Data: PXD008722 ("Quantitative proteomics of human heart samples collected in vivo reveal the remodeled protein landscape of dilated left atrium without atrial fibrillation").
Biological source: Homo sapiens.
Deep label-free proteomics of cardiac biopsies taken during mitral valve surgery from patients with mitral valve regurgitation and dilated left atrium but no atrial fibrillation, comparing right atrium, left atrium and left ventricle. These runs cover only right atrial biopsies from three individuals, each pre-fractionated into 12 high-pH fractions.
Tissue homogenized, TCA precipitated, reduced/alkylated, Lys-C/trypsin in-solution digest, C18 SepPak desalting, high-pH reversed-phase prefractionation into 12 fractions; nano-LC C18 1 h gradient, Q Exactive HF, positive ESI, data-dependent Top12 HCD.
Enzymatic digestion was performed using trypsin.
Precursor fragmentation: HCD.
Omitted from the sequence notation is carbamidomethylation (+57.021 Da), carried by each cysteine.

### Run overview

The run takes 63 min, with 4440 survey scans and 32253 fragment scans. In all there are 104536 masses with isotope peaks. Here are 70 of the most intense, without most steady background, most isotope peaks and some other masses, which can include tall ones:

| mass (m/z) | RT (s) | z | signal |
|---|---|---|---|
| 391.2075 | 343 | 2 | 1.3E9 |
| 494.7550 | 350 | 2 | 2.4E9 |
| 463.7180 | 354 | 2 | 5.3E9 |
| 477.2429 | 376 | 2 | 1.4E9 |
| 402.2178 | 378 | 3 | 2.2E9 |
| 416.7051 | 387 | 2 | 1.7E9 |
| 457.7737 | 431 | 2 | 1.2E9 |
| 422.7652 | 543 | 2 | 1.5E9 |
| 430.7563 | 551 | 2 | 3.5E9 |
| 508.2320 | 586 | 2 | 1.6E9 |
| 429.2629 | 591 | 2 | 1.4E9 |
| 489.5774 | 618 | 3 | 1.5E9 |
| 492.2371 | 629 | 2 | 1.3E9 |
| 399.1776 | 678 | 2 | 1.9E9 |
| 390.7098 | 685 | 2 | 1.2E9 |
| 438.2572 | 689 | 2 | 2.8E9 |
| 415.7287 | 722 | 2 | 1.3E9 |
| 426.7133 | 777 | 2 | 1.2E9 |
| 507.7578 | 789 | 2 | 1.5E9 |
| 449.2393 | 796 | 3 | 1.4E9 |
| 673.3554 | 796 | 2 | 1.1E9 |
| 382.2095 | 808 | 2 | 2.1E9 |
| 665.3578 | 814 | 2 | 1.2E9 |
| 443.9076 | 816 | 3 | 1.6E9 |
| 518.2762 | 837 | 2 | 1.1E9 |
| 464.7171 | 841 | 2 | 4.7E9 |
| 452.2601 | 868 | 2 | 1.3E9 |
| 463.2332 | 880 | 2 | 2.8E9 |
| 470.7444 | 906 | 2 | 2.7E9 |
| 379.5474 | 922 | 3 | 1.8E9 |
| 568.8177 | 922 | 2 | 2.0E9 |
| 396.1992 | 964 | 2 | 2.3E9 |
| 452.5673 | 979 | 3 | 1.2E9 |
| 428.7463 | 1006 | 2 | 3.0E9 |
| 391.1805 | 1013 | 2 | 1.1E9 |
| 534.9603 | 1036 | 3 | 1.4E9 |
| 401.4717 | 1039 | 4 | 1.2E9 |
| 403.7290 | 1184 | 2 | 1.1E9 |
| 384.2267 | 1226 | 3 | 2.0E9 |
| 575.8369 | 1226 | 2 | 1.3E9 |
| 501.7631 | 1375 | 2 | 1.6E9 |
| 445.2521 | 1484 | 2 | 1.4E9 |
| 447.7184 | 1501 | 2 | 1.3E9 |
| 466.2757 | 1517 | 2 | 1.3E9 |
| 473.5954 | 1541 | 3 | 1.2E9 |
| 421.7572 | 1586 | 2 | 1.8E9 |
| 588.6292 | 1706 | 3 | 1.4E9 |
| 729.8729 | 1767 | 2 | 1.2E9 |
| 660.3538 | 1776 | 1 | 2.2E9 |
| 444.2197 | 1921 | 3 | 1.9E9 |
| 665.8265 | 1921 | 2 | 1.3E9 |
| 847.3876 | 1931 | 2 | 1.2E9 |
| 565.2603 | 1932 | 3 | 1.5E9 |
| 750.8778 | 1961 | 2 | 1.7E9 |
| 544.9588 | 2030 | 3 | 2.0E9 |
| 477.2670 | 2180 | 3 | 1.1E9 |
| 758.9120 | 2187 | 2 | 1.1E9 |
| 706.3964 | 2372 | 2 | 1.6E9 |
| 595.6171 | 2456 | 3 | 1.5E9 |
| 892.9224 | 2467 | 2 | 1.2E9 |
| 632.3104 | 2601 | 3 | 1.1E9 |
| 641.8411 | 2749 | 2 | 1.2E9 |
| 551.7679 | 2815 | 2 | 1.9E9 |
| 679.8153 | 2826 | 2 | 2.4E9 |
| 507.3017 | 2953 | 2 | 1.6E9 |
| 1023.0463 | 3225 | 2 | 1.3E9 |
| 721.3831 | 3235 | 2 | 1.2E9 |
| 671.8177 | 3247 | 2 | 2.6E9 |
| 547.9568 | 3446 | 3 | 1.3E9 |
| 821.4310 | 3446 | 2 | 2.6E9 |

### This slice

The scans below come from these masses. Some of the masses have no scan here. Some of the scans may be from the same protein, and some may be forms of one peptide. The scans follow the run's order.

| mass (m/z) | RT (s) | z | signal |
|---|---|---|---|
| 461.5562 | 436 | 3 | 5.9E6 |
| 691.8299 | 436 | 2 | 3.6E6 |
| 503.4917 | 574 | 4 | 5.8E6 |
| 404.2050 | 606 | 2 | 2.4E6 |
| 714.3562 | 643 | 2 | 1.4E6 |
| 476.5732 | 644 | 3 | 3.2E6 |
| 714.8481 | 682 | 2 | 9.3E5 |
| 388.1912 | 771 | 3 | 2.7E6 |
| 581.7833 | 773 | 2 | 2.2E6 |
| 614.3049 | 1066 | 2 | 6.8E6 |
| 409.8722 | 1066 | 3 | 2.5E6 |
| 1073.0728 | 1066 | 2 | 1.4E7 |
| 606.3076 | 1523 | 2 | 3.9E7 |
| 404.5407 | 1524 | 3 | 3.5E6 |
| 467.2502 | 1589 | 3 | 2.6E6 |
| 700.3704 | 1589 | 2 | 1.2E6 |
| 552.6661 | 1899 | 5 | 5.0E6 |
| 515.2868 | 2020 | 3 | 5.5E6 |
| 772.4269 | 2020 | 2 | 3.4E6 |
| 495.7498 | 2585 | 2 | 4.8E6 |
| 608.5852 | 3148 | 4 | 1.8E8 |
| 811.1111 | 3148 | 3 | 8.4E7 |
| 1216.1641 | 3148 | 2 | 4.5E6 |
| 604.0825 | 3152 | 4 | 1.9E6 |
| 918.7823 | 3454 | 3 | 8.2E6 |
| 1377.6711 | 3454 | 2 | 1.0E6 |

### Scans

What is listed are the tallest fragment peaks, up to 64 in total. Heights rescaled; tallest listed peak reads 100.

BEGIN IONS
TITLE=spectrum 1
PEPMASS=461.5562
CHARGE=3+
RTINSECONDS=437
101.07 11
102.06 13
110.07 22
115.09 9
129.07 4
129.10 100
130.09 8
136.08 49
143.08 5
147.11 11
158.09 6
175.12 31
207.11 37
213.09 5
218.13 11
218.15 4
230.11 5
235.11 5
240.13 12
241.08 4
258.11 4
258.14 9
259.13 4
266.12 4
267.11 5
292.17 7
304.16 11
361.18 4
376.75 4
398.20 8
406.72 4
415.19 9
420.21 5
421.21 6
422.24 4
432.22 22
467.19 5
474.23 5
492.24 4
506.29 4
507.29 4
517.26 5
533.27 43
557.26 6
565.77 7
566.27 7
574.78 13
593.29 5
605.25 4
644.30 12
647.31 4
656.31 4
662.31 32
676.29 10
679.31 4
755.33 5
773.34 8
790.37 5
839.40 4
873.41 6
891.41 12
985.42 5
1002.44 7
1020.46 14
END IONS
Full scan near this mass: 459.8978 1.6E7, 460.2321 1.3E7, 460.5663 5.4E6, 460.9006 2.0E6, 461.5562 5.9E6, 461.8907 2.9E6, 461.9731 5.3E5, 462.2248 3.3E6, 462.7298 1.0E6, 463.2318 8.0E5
Interpreted peaks: 175.12 y(1); 304.16 y(2); 432.22 y(3); 533.27 y(4); 662.31 y(5); 790.37 y(6); 891.41 y(7); 1020.46 y(8); 574.78 y(9)²⁺; 656.31 y(10)²⁺; 235.11 b(2); 492.24 b(4); 593.29 b(5); 361.18 b(6)²⁺; 158.09 y(1)-NH3; 415.19 y(3)-NH3; 644.30 y(5)-H2O; 773.34 y(6)-NH3; 873.41 y(7)-H2O; 1002.44 y(8)-H2O; 565.77 y(9)-H2O²⁺; 566.27 y(9)-NH3²⁺; 647.31 y(10)-H2O²⁺; 474.23 b(4)-H2O; 207.11 a(2); 230.11 int TQ; 240.13 int KE-H2O; 258.11 int QE; 258.14 int KE; 292.17 int YK; 421.21 int YKE; 101.07 imm. Q; 102.06 imm. E; 136.08 imm. Y
Potential peptides:
#1 AYKETQETQER, probability 0.99

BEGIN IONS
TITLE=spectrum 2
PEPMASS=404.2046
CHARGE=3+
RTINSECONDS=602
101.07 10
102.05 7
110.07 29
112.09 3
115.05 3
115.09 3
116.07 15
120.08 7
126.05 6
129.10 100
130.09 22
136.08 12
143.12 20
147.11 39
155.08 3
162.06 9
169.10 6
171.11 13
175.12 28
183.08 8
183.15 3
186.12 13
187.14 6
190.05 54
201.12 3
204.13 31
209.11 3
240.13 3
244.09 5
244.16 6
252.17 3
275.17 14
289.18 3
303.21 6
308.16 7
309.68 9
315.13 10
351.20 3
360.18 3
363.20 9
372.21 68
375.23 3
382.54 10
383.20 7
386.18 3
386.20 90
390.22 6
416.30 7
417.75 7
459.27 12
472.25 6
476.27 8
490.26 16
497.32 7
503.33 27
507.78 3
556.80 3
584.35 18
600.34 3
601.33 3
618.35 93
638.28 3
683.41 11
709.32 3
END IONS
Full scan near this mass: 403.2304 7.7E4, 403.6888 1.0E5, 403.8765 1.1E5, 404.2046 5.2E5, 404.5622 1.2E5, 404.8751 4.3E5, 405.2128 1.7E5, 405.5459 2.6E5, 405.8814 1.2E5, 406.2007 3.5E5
Interpreted peaks: no assignments
Potential peptides: unidentified

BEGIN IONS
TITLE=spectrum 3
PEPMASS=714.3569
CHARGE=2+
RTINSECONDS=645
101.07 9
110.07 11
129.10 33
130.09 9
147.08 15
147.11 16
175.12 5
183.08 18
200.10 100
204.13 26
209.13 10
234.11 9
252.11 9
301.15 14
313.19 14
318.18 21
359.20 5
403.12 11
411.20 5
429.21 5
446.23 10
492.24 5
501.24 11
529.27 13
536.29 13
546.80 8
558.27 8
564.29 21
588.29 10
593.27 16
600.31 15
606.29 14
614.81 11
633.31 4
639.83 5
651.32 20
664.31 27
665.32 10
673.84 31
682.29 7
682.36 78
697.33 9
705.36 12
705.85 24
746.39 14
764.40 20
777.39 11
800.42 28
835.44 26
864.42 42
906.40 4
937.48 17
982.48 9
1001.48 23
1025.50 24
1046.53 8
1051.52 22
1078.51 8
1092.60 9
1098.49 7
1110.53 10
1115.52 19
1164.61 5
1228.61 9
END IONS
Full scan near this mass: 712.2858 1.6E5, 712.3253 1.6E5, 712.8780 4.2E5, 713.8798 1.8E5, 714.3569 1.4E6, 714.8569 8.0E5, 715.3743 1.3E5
Interpreted peaks: 147.11 y(1); 204.13 y(2); 318.18 y(3); 446.23 y(4); 593.27 y(5); 664.31 y(6); 777.39 y(7); 864.42 y(8); 1001.48 y(9); 501.24 y(9)²⁺; 1115.52 y(10); 558.27 y(10)²⁺; 1228.61 y(11); 614.81 y(11)²⁺; 200.10 b(2); 313.19 b(3); 564.29 b(5); 651.32 b(6); 764.40 b(7); 835.44 b(8); 982.48 b(9); 1110.53 b(10); 129.10 y(1)-H2O; 130.09 y(1)-NH3; 301.15 y(3)-NH3; 429.21 y(4)-NH3; 529.27 y(5)-CH4SO; 600.31 y(6)-CH4SO; 800.42 y(8)-CH4SO; 937.48 y(9)-CH4SO; 492.24 y(9)-H2O²⁺; 1051.52 y(10)-CH4SO; 1098.49 y(10)-NH3; 1164.61 y(11)-CH4SO; 606.29 y(11)-NH3²⁺; 183.08 b(2)-NH3; 633.31 b(6)-H2O; 746.39 b(7)-H2O; 1046.53 b(10)-CH4SO; 536.29 a(5); 682.36 parent-CH4SO²⁺; 705.36 parent-H2O²⁺; 705.85 parent-NH3²⁺; 252.11 int NH; 101.07 imm. Q; 110.07 imm. H
Potential peptides:
#1 AQINHSIAM[+15.9949]QNGK, probability 0.99

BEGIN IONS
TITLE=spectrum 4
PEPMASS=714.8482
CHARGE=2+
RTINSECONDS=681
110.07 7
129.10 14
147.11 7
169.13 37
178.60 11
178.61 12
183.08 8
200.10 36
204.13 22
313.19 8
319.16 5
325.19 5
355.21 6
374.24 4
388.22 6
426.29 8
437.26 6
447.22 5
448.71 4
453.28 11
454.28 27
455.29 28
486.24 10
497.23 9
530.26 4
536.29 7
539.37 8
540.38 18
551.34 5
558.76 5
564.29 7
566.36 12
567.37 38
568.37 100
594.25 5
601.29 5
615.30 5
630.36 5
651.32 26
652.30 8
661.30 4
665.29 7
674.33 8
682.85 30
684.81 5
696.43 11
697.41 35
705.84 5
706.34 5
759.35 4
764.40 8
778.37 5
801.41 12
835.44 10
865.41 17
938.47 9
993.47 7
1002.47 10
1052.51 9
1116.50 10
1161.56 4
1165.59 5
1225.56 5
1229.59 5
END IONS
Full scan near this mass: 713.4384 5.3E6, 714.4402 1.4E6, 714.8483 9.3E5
Relative to scan 3, this peptide measures about 0.98 Da heavier. The peaks in common include that scan's b(2), b(3), b(5), b(6), b(7), b(8), y(1) and y(2). Shifted by that mass: scan 3's y(3) to 319.16, y(4) to 447.22, y(5) to 594.25, y(6) to 665.29, y(7) to 778.37.
Interpreted peaks: 147.11 y(1); 204.13 y(2); 319.16 y(3); 447.22 y(4); 594.25 y(5); 665.29 y(6); 778.37 y(7); 865.41 y(8); 1002.47 y(9); 1116.50 y(10); 558.76 y(10)²⁺; 1229.59 y(11); 615.30 y(11)²⁺; 200.10 b(2); 313.19 b(3); 564.29 b(5); 651.32 b(6); 764.40 b(7); 835.44 b(8); 1225.56 b(11); 129.10 y(1)-H2O; 530.26 y(5)-CH4SO; 601.29 y(6)-CH4SO; 801.41 y(8)-CH4SO; 938.47 y(9)-CH4SO; 1052.51 y(10)-CH4SO; 1165.59 y(11)-CH4SO; 183.08 b(2)-NH3; 1161.56 b(11)-CH4SO; 536.29 a(5); 682.85 parent-CH4SO²⁺; 705.84 parent-H2O²⁺; 706.34 parent-NH3²⁺; 110.07 imm. H
Potential peptides:
#1 AQINHSIAM[+15.9949]QN[+0.9840]GK, probability 0.98

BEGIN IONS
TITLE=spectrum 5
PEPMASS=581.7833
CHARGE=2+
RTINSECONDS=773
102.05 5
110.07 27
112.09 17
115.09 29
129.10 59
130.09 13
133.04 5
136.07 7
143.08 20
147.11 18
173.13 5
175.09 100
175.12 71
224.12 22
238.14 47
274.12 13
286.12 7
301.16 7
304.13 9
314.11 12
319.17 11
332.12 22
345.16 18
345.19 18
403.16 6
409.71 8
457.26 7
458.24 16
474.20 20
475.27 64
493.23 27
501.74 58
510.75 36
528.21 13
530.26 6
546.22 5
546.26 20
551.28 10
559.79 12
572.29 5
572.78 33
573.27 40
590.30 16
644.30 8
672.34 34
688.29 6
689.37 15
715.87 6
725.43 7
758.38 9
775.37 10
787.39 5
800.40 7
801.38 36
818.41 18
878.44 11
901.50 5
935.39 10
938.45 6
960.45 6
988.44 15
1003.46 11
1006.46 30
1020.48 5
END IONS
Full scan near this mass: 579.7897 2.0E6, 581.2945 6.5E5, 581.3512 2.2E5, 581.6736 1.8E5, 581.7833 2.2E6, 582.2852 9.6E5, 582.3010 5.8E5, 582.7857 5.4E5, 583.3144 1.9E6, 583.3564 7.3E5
Interpreted peaks: 175.12 y(1); 475.27 y(4); 590.30 y(5); 689.37 y(6); 345.19 y(6)²⁺; 818.41 y(7); 409.71 y(7)²⁺; 1020.48 y(8); 510.75 y(8)²⁺; 546.26 y(9)²⁺; 143.08 b(2); 345.16 b(3); 474.20 b(4); 573.27 b(5); 688.29 b(6); 988.44 b(9); 457.26 y(4)-H2O; 458.24 y(4)-NH3; 572.29 y(5)-H2O; 672.34 y(6)-NH3; 800.40 y(7)-H2O; 801.38 y(7)-NH3; 1003.46 y(8)-NH3; 501.74 y(8)-H2O²⁺; 115.09 a(2); 960.45 a(9); 572.78 parent-H2O²⁺; 274.12 int AW[+15.9949]; 301.16 int SGR; 304.13 int W[+15.9949]E-CO; 314.11 int W[+15.9949]E-H2O; 332.12 int W[+15.9949]E; 403.16 int AW[+15.9949]E; 546.22 int W[+15.9949]EVD; 102.05 imm. E; 112.09 imm. R-NH3
Potential peptides:
#1 AAW[+15.9949]EVDSGRR, probability 0.90

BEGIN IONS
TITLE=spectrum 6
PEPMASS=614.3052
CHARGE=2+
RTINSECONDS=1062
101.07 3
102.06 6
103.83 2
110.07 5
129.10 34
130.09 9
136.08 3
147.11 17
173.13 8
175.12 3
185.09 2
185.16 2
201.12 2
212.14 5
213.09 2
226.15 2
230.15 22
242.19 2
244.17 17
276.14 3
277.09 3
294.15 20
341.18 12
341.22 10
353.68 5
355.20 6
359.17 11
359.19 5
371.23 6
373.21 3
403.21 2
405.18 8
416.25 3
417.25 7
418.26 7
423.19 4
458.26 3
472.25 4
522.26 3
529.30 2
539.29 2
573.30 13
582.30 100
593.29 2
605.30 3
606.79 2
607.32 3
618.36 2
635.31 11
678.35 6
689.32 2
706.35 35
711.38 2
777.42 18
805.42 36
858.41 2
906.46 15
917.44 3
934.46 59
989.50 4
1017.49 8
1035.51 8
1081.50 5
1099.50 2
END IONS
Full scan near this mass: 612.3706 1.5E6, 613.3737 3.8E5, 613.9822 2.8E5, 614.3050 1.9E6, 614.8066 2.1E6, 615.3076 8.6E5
Interpreted peaks: 147.11 y(1); 294.15 y(2); 423.19 y(3); 522.26 y(4); 593.29 y(5); 359.17 b(3); 472.25 b(4); 635.31 b(5); 706.35 b(6); 353.68 b(6)²⁺; 805.42 b(7); 403.21 b(7)²⁺; 934.46 b(8); 1081.50 b(9); 129.10 y(1)-H2O; 130.09 y(1)-NH3; 230.15 y(2)-CH4SO; 276.14 y(2)-H2O; 359.19 y(3)-CH4SO; 405.18 y(3)-H2O; 458.26 y(4)-CH4SO; 529.30 y(5)-CH4SO; 689.32 b(6)-NH3; 917.44 b(8)-NH3; 1017.49 b(9)-CH4SO; 607.32 a(5); 678.35 a(6); 777.42 a(7); 906.46 a(8); 582.30 parent-CH4SO²⁺; 605.30 parent-H2O²⁺; 102.06 imm. E; 136.08 imm. Y
Potential peptides:
#1 RSDLYAVEM[+15.9949]K, probability 0.99

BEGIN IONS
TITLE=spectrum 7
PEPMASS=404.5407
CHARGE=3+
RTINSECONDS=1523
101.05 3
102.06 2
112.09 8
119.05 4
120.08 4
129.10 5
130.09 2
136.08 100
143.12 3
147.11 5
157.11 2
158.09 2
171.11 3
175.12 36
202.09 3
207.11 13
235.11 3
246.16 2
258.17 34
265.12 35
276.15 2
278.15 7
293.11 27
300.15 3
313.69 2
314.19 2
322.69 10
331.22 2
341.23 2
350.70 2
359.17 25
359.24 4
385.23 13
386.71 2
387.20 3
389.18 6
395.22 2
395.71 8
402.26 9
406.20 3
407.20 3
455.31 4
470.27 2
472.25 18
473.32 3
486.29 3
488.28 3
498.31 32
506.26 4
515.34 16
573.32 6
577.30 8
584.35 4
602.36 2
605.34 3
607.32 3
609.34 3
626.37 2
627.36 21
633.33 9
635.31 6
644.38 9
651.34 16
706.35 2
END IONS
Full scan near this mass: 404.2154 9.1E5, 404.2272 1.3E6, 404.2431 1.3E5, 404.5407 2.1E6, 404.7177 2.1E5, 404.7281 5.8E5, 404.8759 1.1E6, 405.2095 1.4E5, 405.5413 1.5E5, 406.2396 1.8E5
Relative to scan 6, this peptide measures about 16.00 Da lighter. Shared peaks include scan 6's b(3), b(4), b(5), b(6) and y(1). Shifted by that mass: that scan's y(2) to 278.15, y(3) to 407.20, y(4) to 506.26, y(5) to 577.30.
Interpreted peaks: 147.11 y(1); 278.15 y(2); 407.20 y(3); 506.26 y(4); 577.30 y(5); 359.17 b(3); 472.25 b(4); 635.31 b(5); 706.35 b(6); 129.10 y(1)-H2O; 130.09 y(1)-NH3; 389.18 y(3)-H2O; 607.32 a(5); 300.15 int AVE; 102.06 imm. E; 112.09 imm. R-NH3; 136.08 imm. Y
Potential peptides:
#1 RSDLYAVEMK, probability 0.99

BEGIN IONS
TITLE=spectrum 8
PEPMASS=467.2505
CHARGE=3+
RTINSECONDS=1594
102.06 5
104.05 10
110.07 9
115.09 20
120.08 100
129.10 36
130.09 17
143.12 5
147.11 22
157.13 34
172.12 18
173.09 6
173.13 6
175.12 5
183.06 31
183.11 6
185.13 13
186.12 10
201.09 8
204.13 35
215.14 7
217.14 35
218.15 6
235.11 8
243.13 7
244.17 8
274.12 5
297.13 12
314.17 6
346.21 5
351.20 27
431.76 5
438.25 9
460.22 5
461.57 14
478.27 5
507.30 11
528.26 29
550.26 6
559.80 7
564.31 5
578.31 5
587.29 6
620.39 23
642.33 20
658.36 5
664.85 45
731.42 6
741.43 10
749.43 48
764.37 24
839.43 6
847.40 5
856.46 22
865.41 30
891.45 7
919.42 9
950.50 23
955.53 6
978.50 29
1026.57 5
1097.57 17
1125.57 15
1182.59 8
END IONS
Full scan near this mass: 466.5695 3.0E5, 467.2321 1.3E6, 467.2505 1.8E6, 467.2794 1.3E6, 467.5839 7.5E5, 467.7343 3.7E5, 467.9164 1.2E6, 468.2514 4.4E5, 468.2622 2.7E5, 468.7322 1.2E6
Interpreted peaks: 147.11 y(1); 244.17 y(2); 741.43 y(6); 856.46 y(7); 955.53 y(8); 478.27 y(8)²⁺; 1026.57 y(9); 578.31 y(10)²⁺; 129.10 y(1)-H2O; 130.09 y(1)-NH3; 839.43 y(7)-NH3; 217.14 a(2); 461.57 parent-NH3³⁺; 102.06 imm. E; 104.05 imm. M
Potential peptides:
#1 MIEAVDNNLRPK, probability 0.99

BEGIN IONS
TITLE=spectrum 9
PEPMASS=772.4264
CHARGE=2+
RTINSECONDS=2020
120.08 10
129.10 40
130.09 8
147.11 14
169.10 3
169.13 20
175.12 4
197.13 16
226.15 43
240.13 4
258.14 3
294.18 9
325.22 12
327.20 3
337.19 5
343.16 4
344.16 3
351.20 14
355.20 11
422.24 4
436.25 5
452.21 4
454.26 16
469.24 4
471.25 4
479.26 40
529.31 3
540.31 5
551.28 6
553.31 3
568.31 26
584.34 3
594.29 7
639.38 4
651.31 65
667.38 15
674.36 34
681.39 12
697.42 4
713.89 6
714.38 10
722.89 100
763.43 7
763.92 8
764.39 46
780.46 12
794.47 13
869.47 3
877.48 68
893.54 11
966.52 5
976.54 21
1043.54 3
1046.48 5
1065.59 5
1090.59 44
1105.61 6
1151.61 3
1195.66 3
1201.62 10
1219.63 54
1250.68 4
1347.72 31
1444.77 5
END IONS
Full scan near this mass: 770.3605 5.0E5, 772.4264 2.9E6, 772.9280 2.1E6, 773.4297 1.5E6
Interpreted peaks: 147.11 y(1); 294.18 y(2); 351.20 y(3); 422.24 y(4); 479.26 y(5); 594.29 y(6); 651.31 y(7); 764.39 y(8); 877.48 y(9); 976.54 y(10); 1090.59 y(11); 1219.63 y(12); 1347.72 y(13); 674.36 y(13)²⁺; 1444.77 y(14); 722.89 y(14)²⁺; 197.13 b(2); 325.22 b(3); 454.26 b(4); 568.31 b(5); 667.38 b(6); 780.46 b(7); 893.54 b(8); 1065.59 b(10); 1250.68 b(13); 129.10 y(1)-H2O; 130.09 y(1)-NH3; 1201.62 y(12)-H2O; 713.89 y(14)-H2O²⁺; 714.38 y(14)-NH3²⁺; 436.25 b(4)-H2O; 551.28 b(5)-NH3; 169.13 a(2); 540.31 a(5); 639.38 a(6); 763.92 parent-NH3²⁺; 226.15 int PK; 240.13 int KE-H2O; 258.14 int KE; 327.20 int NVL; 337.19 int PKE-H2O; 343.16 int ENV; 355.20 int PKE; 469.24 int PKEN; 471.25 int KENV; 681.39 int PKENVL; 120.08 imm. F
Potential peptides:
#1 VPKENVLIGDGAGFK, probability 0.99

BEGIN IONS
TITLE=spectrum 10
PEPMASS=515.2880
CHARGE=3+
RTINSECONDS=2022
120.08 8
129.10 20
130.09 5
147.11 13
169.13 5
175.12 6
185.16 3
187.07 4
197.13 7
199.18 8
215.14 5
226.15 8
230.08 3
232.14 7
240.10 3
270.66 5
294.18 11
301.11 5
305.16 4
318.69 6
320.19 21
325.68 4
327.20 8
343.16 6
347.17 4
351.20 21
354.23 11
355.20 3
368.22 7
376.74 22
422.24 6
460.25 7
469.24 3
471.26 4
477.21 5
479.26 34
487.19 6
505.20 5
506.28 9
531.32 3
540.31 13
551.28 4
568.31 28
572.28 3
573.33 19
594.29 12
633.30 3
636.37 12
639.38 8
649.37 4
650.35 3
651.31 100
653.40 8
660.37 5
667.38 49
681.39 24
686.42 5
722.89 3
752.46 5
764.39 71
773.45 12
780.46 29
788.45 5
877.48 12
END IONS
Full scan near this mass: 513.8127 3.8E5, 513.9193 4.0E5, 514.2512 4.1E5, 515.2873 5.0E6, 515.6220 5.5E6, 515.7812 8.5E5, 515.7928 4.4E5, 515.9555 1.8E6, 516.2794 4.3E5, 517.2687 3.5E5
Same neutral mass as scan 9, at another charge and at about the same time. The peaks in common include that scan's y(3), y(4), y(5), y(6), y(7), y(8), y(9) and y(14)²⁺.
Interpreted peaks: 147.11 y(1); 294.18 y(2); 351.20 y(3); 422.24 y(4); 479.26 y(5); 594.29 y(6); 651.31 y(7); 764.39 y(8); 877.48 y(9); 722.89 y(14)²⁺; 197.13 b(2); 568.31 b(5); 667.38 b(6); 780.46 b(7); 129.10 y(1)-H2O; 130.09 y(1)-NH3; 633.30 y(7)-H2O; 551.28 b(5)-NH3; 649.37 b(6)-H2O; 650.35 b(6)-NH3; 325.68 b(6)-NH3²⁺; 169.13 a(2); 540.31 a(5); 639.38 a(6); 752.46 a(7); 226.15 int PK; 230.08 int GDG; 301.11 int GDGA; 327.20 int NVL; 343.16 int ENV; 355.20 int PKE; 469.24 int PKEN; 471.26 int KENV; 681.39 int PKENVL; 120.08 imm. F
Potential peptides:
#1 VPKENVLIGDGAGFK, probability 0.99

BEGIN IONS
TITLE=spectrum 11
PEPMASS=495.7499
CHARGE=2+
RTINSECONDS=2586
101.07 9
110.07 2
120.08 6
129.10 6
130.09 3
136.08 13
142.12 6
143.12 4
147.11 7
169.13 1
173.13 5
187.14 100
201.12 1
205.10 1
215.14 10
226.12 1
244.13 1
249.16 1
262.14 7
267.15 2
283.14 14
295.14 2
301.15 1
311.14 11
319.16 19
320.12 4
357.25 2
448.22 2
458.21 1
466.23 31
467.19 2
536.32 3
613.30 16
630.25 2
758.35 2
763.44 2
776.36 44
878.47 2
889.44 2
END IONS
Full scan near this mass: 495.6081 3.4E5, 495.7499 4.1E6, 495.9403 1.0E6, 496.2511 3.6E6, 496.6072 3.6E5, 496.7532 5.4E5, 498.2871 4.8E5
Interpreted peaks: 147.11 y(1); 262.14 y(2); 319.16 y(3); 466.23 y(4); 613.30 y(5); 776.36 y(6); 889.44 y(7); 215.14 b(2); 129.10 y(1)-H2O; 130.09 y(1)-NH3; 244.13 y(2)-H2O; 301.15 y(3)-H2O; 448.22 y(4)-H2O; 758.35 y(6)-H2O; 187.14 a(2); 205.10 int FG; 267.15 int FF-CO; 283.14 int YF-CO; 295.14 int FF; 311.14 int YF; 320.12 int FGD; 458.21 int YFF; 467.19 int FFGD; 120.08 imm. F; 136.08 imm. Y
Potential peptides:
#1 TIYFFGDK, probability 0.99

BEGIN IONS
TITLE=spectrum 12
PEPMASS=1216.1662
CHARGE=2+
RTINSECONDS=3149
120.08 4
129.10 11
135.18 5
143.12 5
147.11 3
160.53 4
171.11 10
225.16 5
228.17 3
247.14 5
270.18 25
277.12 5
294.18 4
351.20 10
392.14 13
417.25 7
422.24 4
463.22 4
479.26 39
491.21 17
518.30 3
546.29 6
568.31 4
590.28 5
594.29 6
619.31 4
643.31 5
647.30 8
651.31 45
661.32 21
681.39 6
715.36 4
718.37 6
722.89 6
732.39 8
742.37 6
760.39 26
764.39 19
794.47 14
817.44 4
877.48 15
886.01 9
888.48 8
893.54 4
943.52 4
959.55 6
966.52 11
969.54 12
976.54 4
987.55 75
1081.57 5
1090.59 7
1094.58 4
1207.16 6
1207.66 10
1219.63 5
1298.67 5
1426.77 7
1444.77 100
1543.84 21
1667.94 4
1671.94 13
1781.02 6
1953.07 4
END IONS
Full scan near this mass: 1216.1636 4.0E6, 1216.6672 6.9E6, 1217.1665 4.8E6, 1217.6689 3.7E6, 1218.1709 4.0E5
Compared with scan 10, the neutral mass is about 887.48 Da heavier. The peaks in common include scan 10's y(3), y(4), y(5), y(6), y(7), y(8), y(9) and y(14)²⁺. Shifted by that mass: that scan's b(7) to 1667.94 (b(15) here).
Interpreted peaks: 147.11 y(1); 294.18 y(2); 351.20 y(3); 422.24 y(4); 479.26 y(5); 594.29 y(6); 651.31 y(7); 764.39 y(8); 877.48 y(9); 976.54 y(10); 1090.59 y(11); 1219.63 y(12); 1444.77 y(14); 722.89 y(14)²⁺; 1543.84 y(15); 1671.94 y(16); 886.01 y(17)²⁺; 943.52 y(18)²⁺; 1081.57 y(20)²⁺; 171.11 b(2); 270.18 b(3); 417.25 b(4); 546.29 b(5); 661.32 b(6); 760.39 b(7); 888.48 b(8); 987.55 b(9); 1667.94 b(15); 1781.02 b(16); 1953.07 b(18); 129.10 y(1)-H2O; 1426.77 y(14)-H2O; 643.31 b(6)-H2O; 742.37 b(7)-H2O; 969.54 b(9)-H2O; 143.12 a(2); 518.30 a(5); 732.39 a(7); 959.55 a(9); 1207.16 parent-H2O²⁺; 1207.66 parent-NH3²⁺; 228.17 int VK; 247.14 int VF; 277.12 int FE; 392.14 int FED; 491.21 int VFED; 568.31 int PKENV; 681.39 int PKENVL; 120.08 imm. F
Potential peptides:
#1 GIVFEDVKVPKENVLIGDGAGFK, probability 0.99

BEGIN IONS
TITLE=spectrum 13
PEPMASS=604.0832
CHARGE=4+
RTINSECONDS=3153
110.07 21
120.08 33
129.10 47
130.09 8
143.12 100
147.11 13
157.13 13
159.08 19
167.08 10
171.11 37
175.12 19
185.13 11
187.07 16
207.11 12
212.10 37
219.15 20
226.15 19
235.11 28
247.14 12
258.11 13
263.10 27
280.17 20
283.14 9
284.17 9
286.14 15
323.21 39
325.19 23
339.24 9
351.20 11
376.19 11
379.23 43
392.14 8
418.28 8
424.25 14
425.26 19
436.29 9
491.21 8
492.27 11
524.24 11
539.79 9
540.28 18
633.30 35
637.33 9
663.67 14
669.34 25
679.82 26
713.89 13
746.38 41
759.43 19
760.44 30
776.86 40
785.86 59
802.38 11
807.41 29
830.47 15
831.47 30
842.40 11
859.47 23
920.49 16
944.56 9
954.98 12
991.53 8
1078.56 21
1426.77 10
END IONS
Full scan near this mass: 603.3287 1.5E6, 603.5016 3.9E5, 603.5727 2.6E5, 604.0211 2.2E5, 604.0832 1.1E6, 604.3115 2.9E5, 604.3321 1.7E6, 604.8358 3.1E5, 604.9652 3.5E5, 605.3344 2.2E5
Interpreted peaks: 147.11 y(1); 351.20 y(3); 633.30 y(7); 746.38 y(8); 859.47 y(9); 1426.77 y(14); 713.89 y(14)²⁺; 171.11 b(2); 129.10 y(1)-H2O; 130.09 y(1)-NH3; 143.12 a(2); 376.19 int VFE; 392.14 int FED; 491.21 int VFED; 120.08 imm. F
Potential peptides:
#1 GIVFEDVKVPKENVLIGD[-18.0106]GAGFK, probability 0.35

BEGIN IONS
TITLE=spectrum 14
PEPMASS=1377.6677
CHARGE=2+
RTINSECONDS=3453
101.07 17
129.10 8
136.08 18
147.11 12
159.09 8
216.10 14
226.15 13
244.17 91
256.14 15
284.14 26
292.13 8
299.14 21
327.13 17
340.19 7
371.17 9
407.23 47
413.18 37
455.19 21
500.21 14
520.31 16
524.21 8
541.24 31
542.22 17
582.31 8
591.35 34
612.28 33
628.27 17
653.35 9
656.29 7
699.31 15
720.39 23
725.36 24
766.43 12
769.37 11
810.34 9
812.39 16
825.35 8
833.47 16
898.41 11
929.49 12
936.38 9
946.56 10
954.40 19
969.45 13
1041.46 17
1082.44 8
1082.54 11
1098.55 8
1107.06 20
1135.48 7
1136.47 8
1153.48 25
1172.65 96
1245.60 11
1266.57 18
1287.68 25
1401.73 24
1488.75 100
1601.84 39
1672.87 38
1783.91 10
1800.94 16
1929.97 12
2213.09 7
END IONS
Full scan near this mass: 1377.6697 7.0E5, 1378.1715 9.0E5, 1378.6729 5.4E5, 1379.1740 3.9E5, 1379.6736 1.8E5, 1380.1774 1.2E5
Interpreted peaks: 147.11 y(1); 244.17 y(2); 407.23 y(3); 520.31 y(4); 591.35 y(5); 720.39 y(6); 833.47 y(7); 946.56 y(8); 1172.65 y(10); 1287.68 y(11); 1401.73 y(12); 1488.75 y(13); 1601.84 y(14); 1672.87 y(15); 1800.94 y(16); 1929.97 y(17); 2213.09 y(19); 1107.06 y(19)²⁺; 327.13 b(2); 455.19 b(3); 542.22 b(4); 825.35 b(6); 954.40 b(7); 1153.48 b(9); 1266.57 b(10); 129.10 y(1)-H2O; 226.15 y(2)-H2O; 1783.91 y(16)-NH3; 1098.55 y(19)-NH3²⁺; 524.21 b(4)-H2O; 936.38 b(7)-H2O; 1135.48 b(9)-H2O; 1136.47 b(9)-NH3; 299.14 a(2); 216.10 int QS; 256.14 int PW-CO; 284.14 int PW; 292.13 int YQ; 340.19 int PEL; 371.17 int SPW; 413.18 int PWE; 500.21 int SPWE; 541.24 int PWEQ; 582.31 int PELLE; 612.28 int PWEQA; 653.35 int PELLEA; 725.36 int PWEQAI; 101.07 imm. Q; 136.08 imm. Y; 159.09 imm. W
Potential peptides:
#1 YYQSPWEQAISNDPELLEALYPK, probability 0.99

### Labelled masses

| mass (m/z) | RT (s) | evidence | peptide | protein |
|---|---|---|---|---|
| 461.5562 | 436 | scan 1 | AYKETQETQER | MTIF3 |
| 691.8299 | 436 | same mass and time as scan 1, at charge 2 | AYKETQETQER | MTIF3 |
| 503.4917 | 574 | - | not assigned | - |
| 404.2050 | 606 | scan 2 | not assigned | - |
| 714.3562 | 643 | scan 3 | AQINHSIAM[+15.9949]QNGK | MYOZ2 |
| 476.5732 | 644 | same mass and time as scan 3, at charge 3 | AQINHSIAM[+15.9949]QNGK | MYOZ2 |
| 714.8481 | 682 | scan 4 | AQINHSIAM[+15.9949]QN[+0.9840]GK | MYOZ2 |
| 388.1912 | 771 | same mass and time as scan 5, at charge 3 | AAW[+15.9949]EVDSGRR | ACADM |
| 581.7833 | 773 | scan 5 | AAW[+15.9949]EVDSGRR | ACADM |
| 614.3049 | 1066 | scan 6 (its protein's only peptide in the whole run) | RSDLYAVEM[+15.9949]K | NIT2 (rests on one peptide) |
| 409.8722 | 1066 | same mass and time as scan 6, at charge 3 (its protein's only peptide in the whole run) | RSDLYAVEM[+15.9949]K | NIT2 (rests on one peptide) |
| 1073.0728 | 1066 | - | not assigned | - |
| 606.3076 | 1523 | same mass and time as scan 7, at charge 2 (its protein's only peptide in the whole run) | RSDLYAVEMK | NIT2 (rests on one peptide) |
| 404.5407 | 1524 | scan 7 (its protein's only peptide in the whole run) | RSDLYAVEMK | NIT2 (rests on one peptide) |
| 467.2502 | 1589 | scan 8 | MIEAVDNNLRPK | ANO6 |
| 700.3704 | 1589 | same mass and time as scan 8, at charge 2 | MIEAVDNNLRPK | ANO6 |
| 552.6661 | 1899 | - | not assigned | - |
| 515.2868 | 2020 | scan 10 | VPKENVLIGDGAGFK | ACADM |
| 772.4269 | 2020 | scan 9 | VPKENVLIGDGAGFK | ACADM |
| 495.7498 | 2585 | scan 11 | TIYFFGDK | PMM2 |
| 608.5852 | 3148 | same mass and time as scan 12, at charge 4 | GIVFEDVKVPKENVLIGDGAGFK | ACADM |
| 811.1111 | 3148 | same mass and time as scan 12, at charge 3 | GIVFEDVKVPKENVLIGDGAGFK | ACADM |
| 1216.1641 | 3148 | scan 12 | GIVFEDVKVPKENVLIGDGAGFK | ACADM |
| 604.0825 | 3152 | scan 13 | GIVFEDVKVPKENVLIGD[-18.0106]GAGFK (only a guess) | ACADM, if the peptide is right |
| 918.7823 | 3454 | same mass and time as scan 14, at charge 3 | YYQSPWEQAISNDPELLEALYPK | MYOZ2 |
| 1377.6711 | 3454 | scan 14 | YYQSPWEQAISNDPELLEALYPK | MYOZ2 |

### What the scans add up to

- Scans 3, 4 and 14: 2 peptides of Myozenin-2 (MYOZ2, Q9NPC6). These scans cover residues 79-91 and 147-169 of its 264 residues.
- Scans 5, 9, 10 and 12: 3 peptides of Medium-chain specific acyl-CoA dehydrogenase, mitochondrial (ACADM, P11310). These scans cover residues 249-271 and 340-349 of its 421 residues. Scan 13 may belong here too.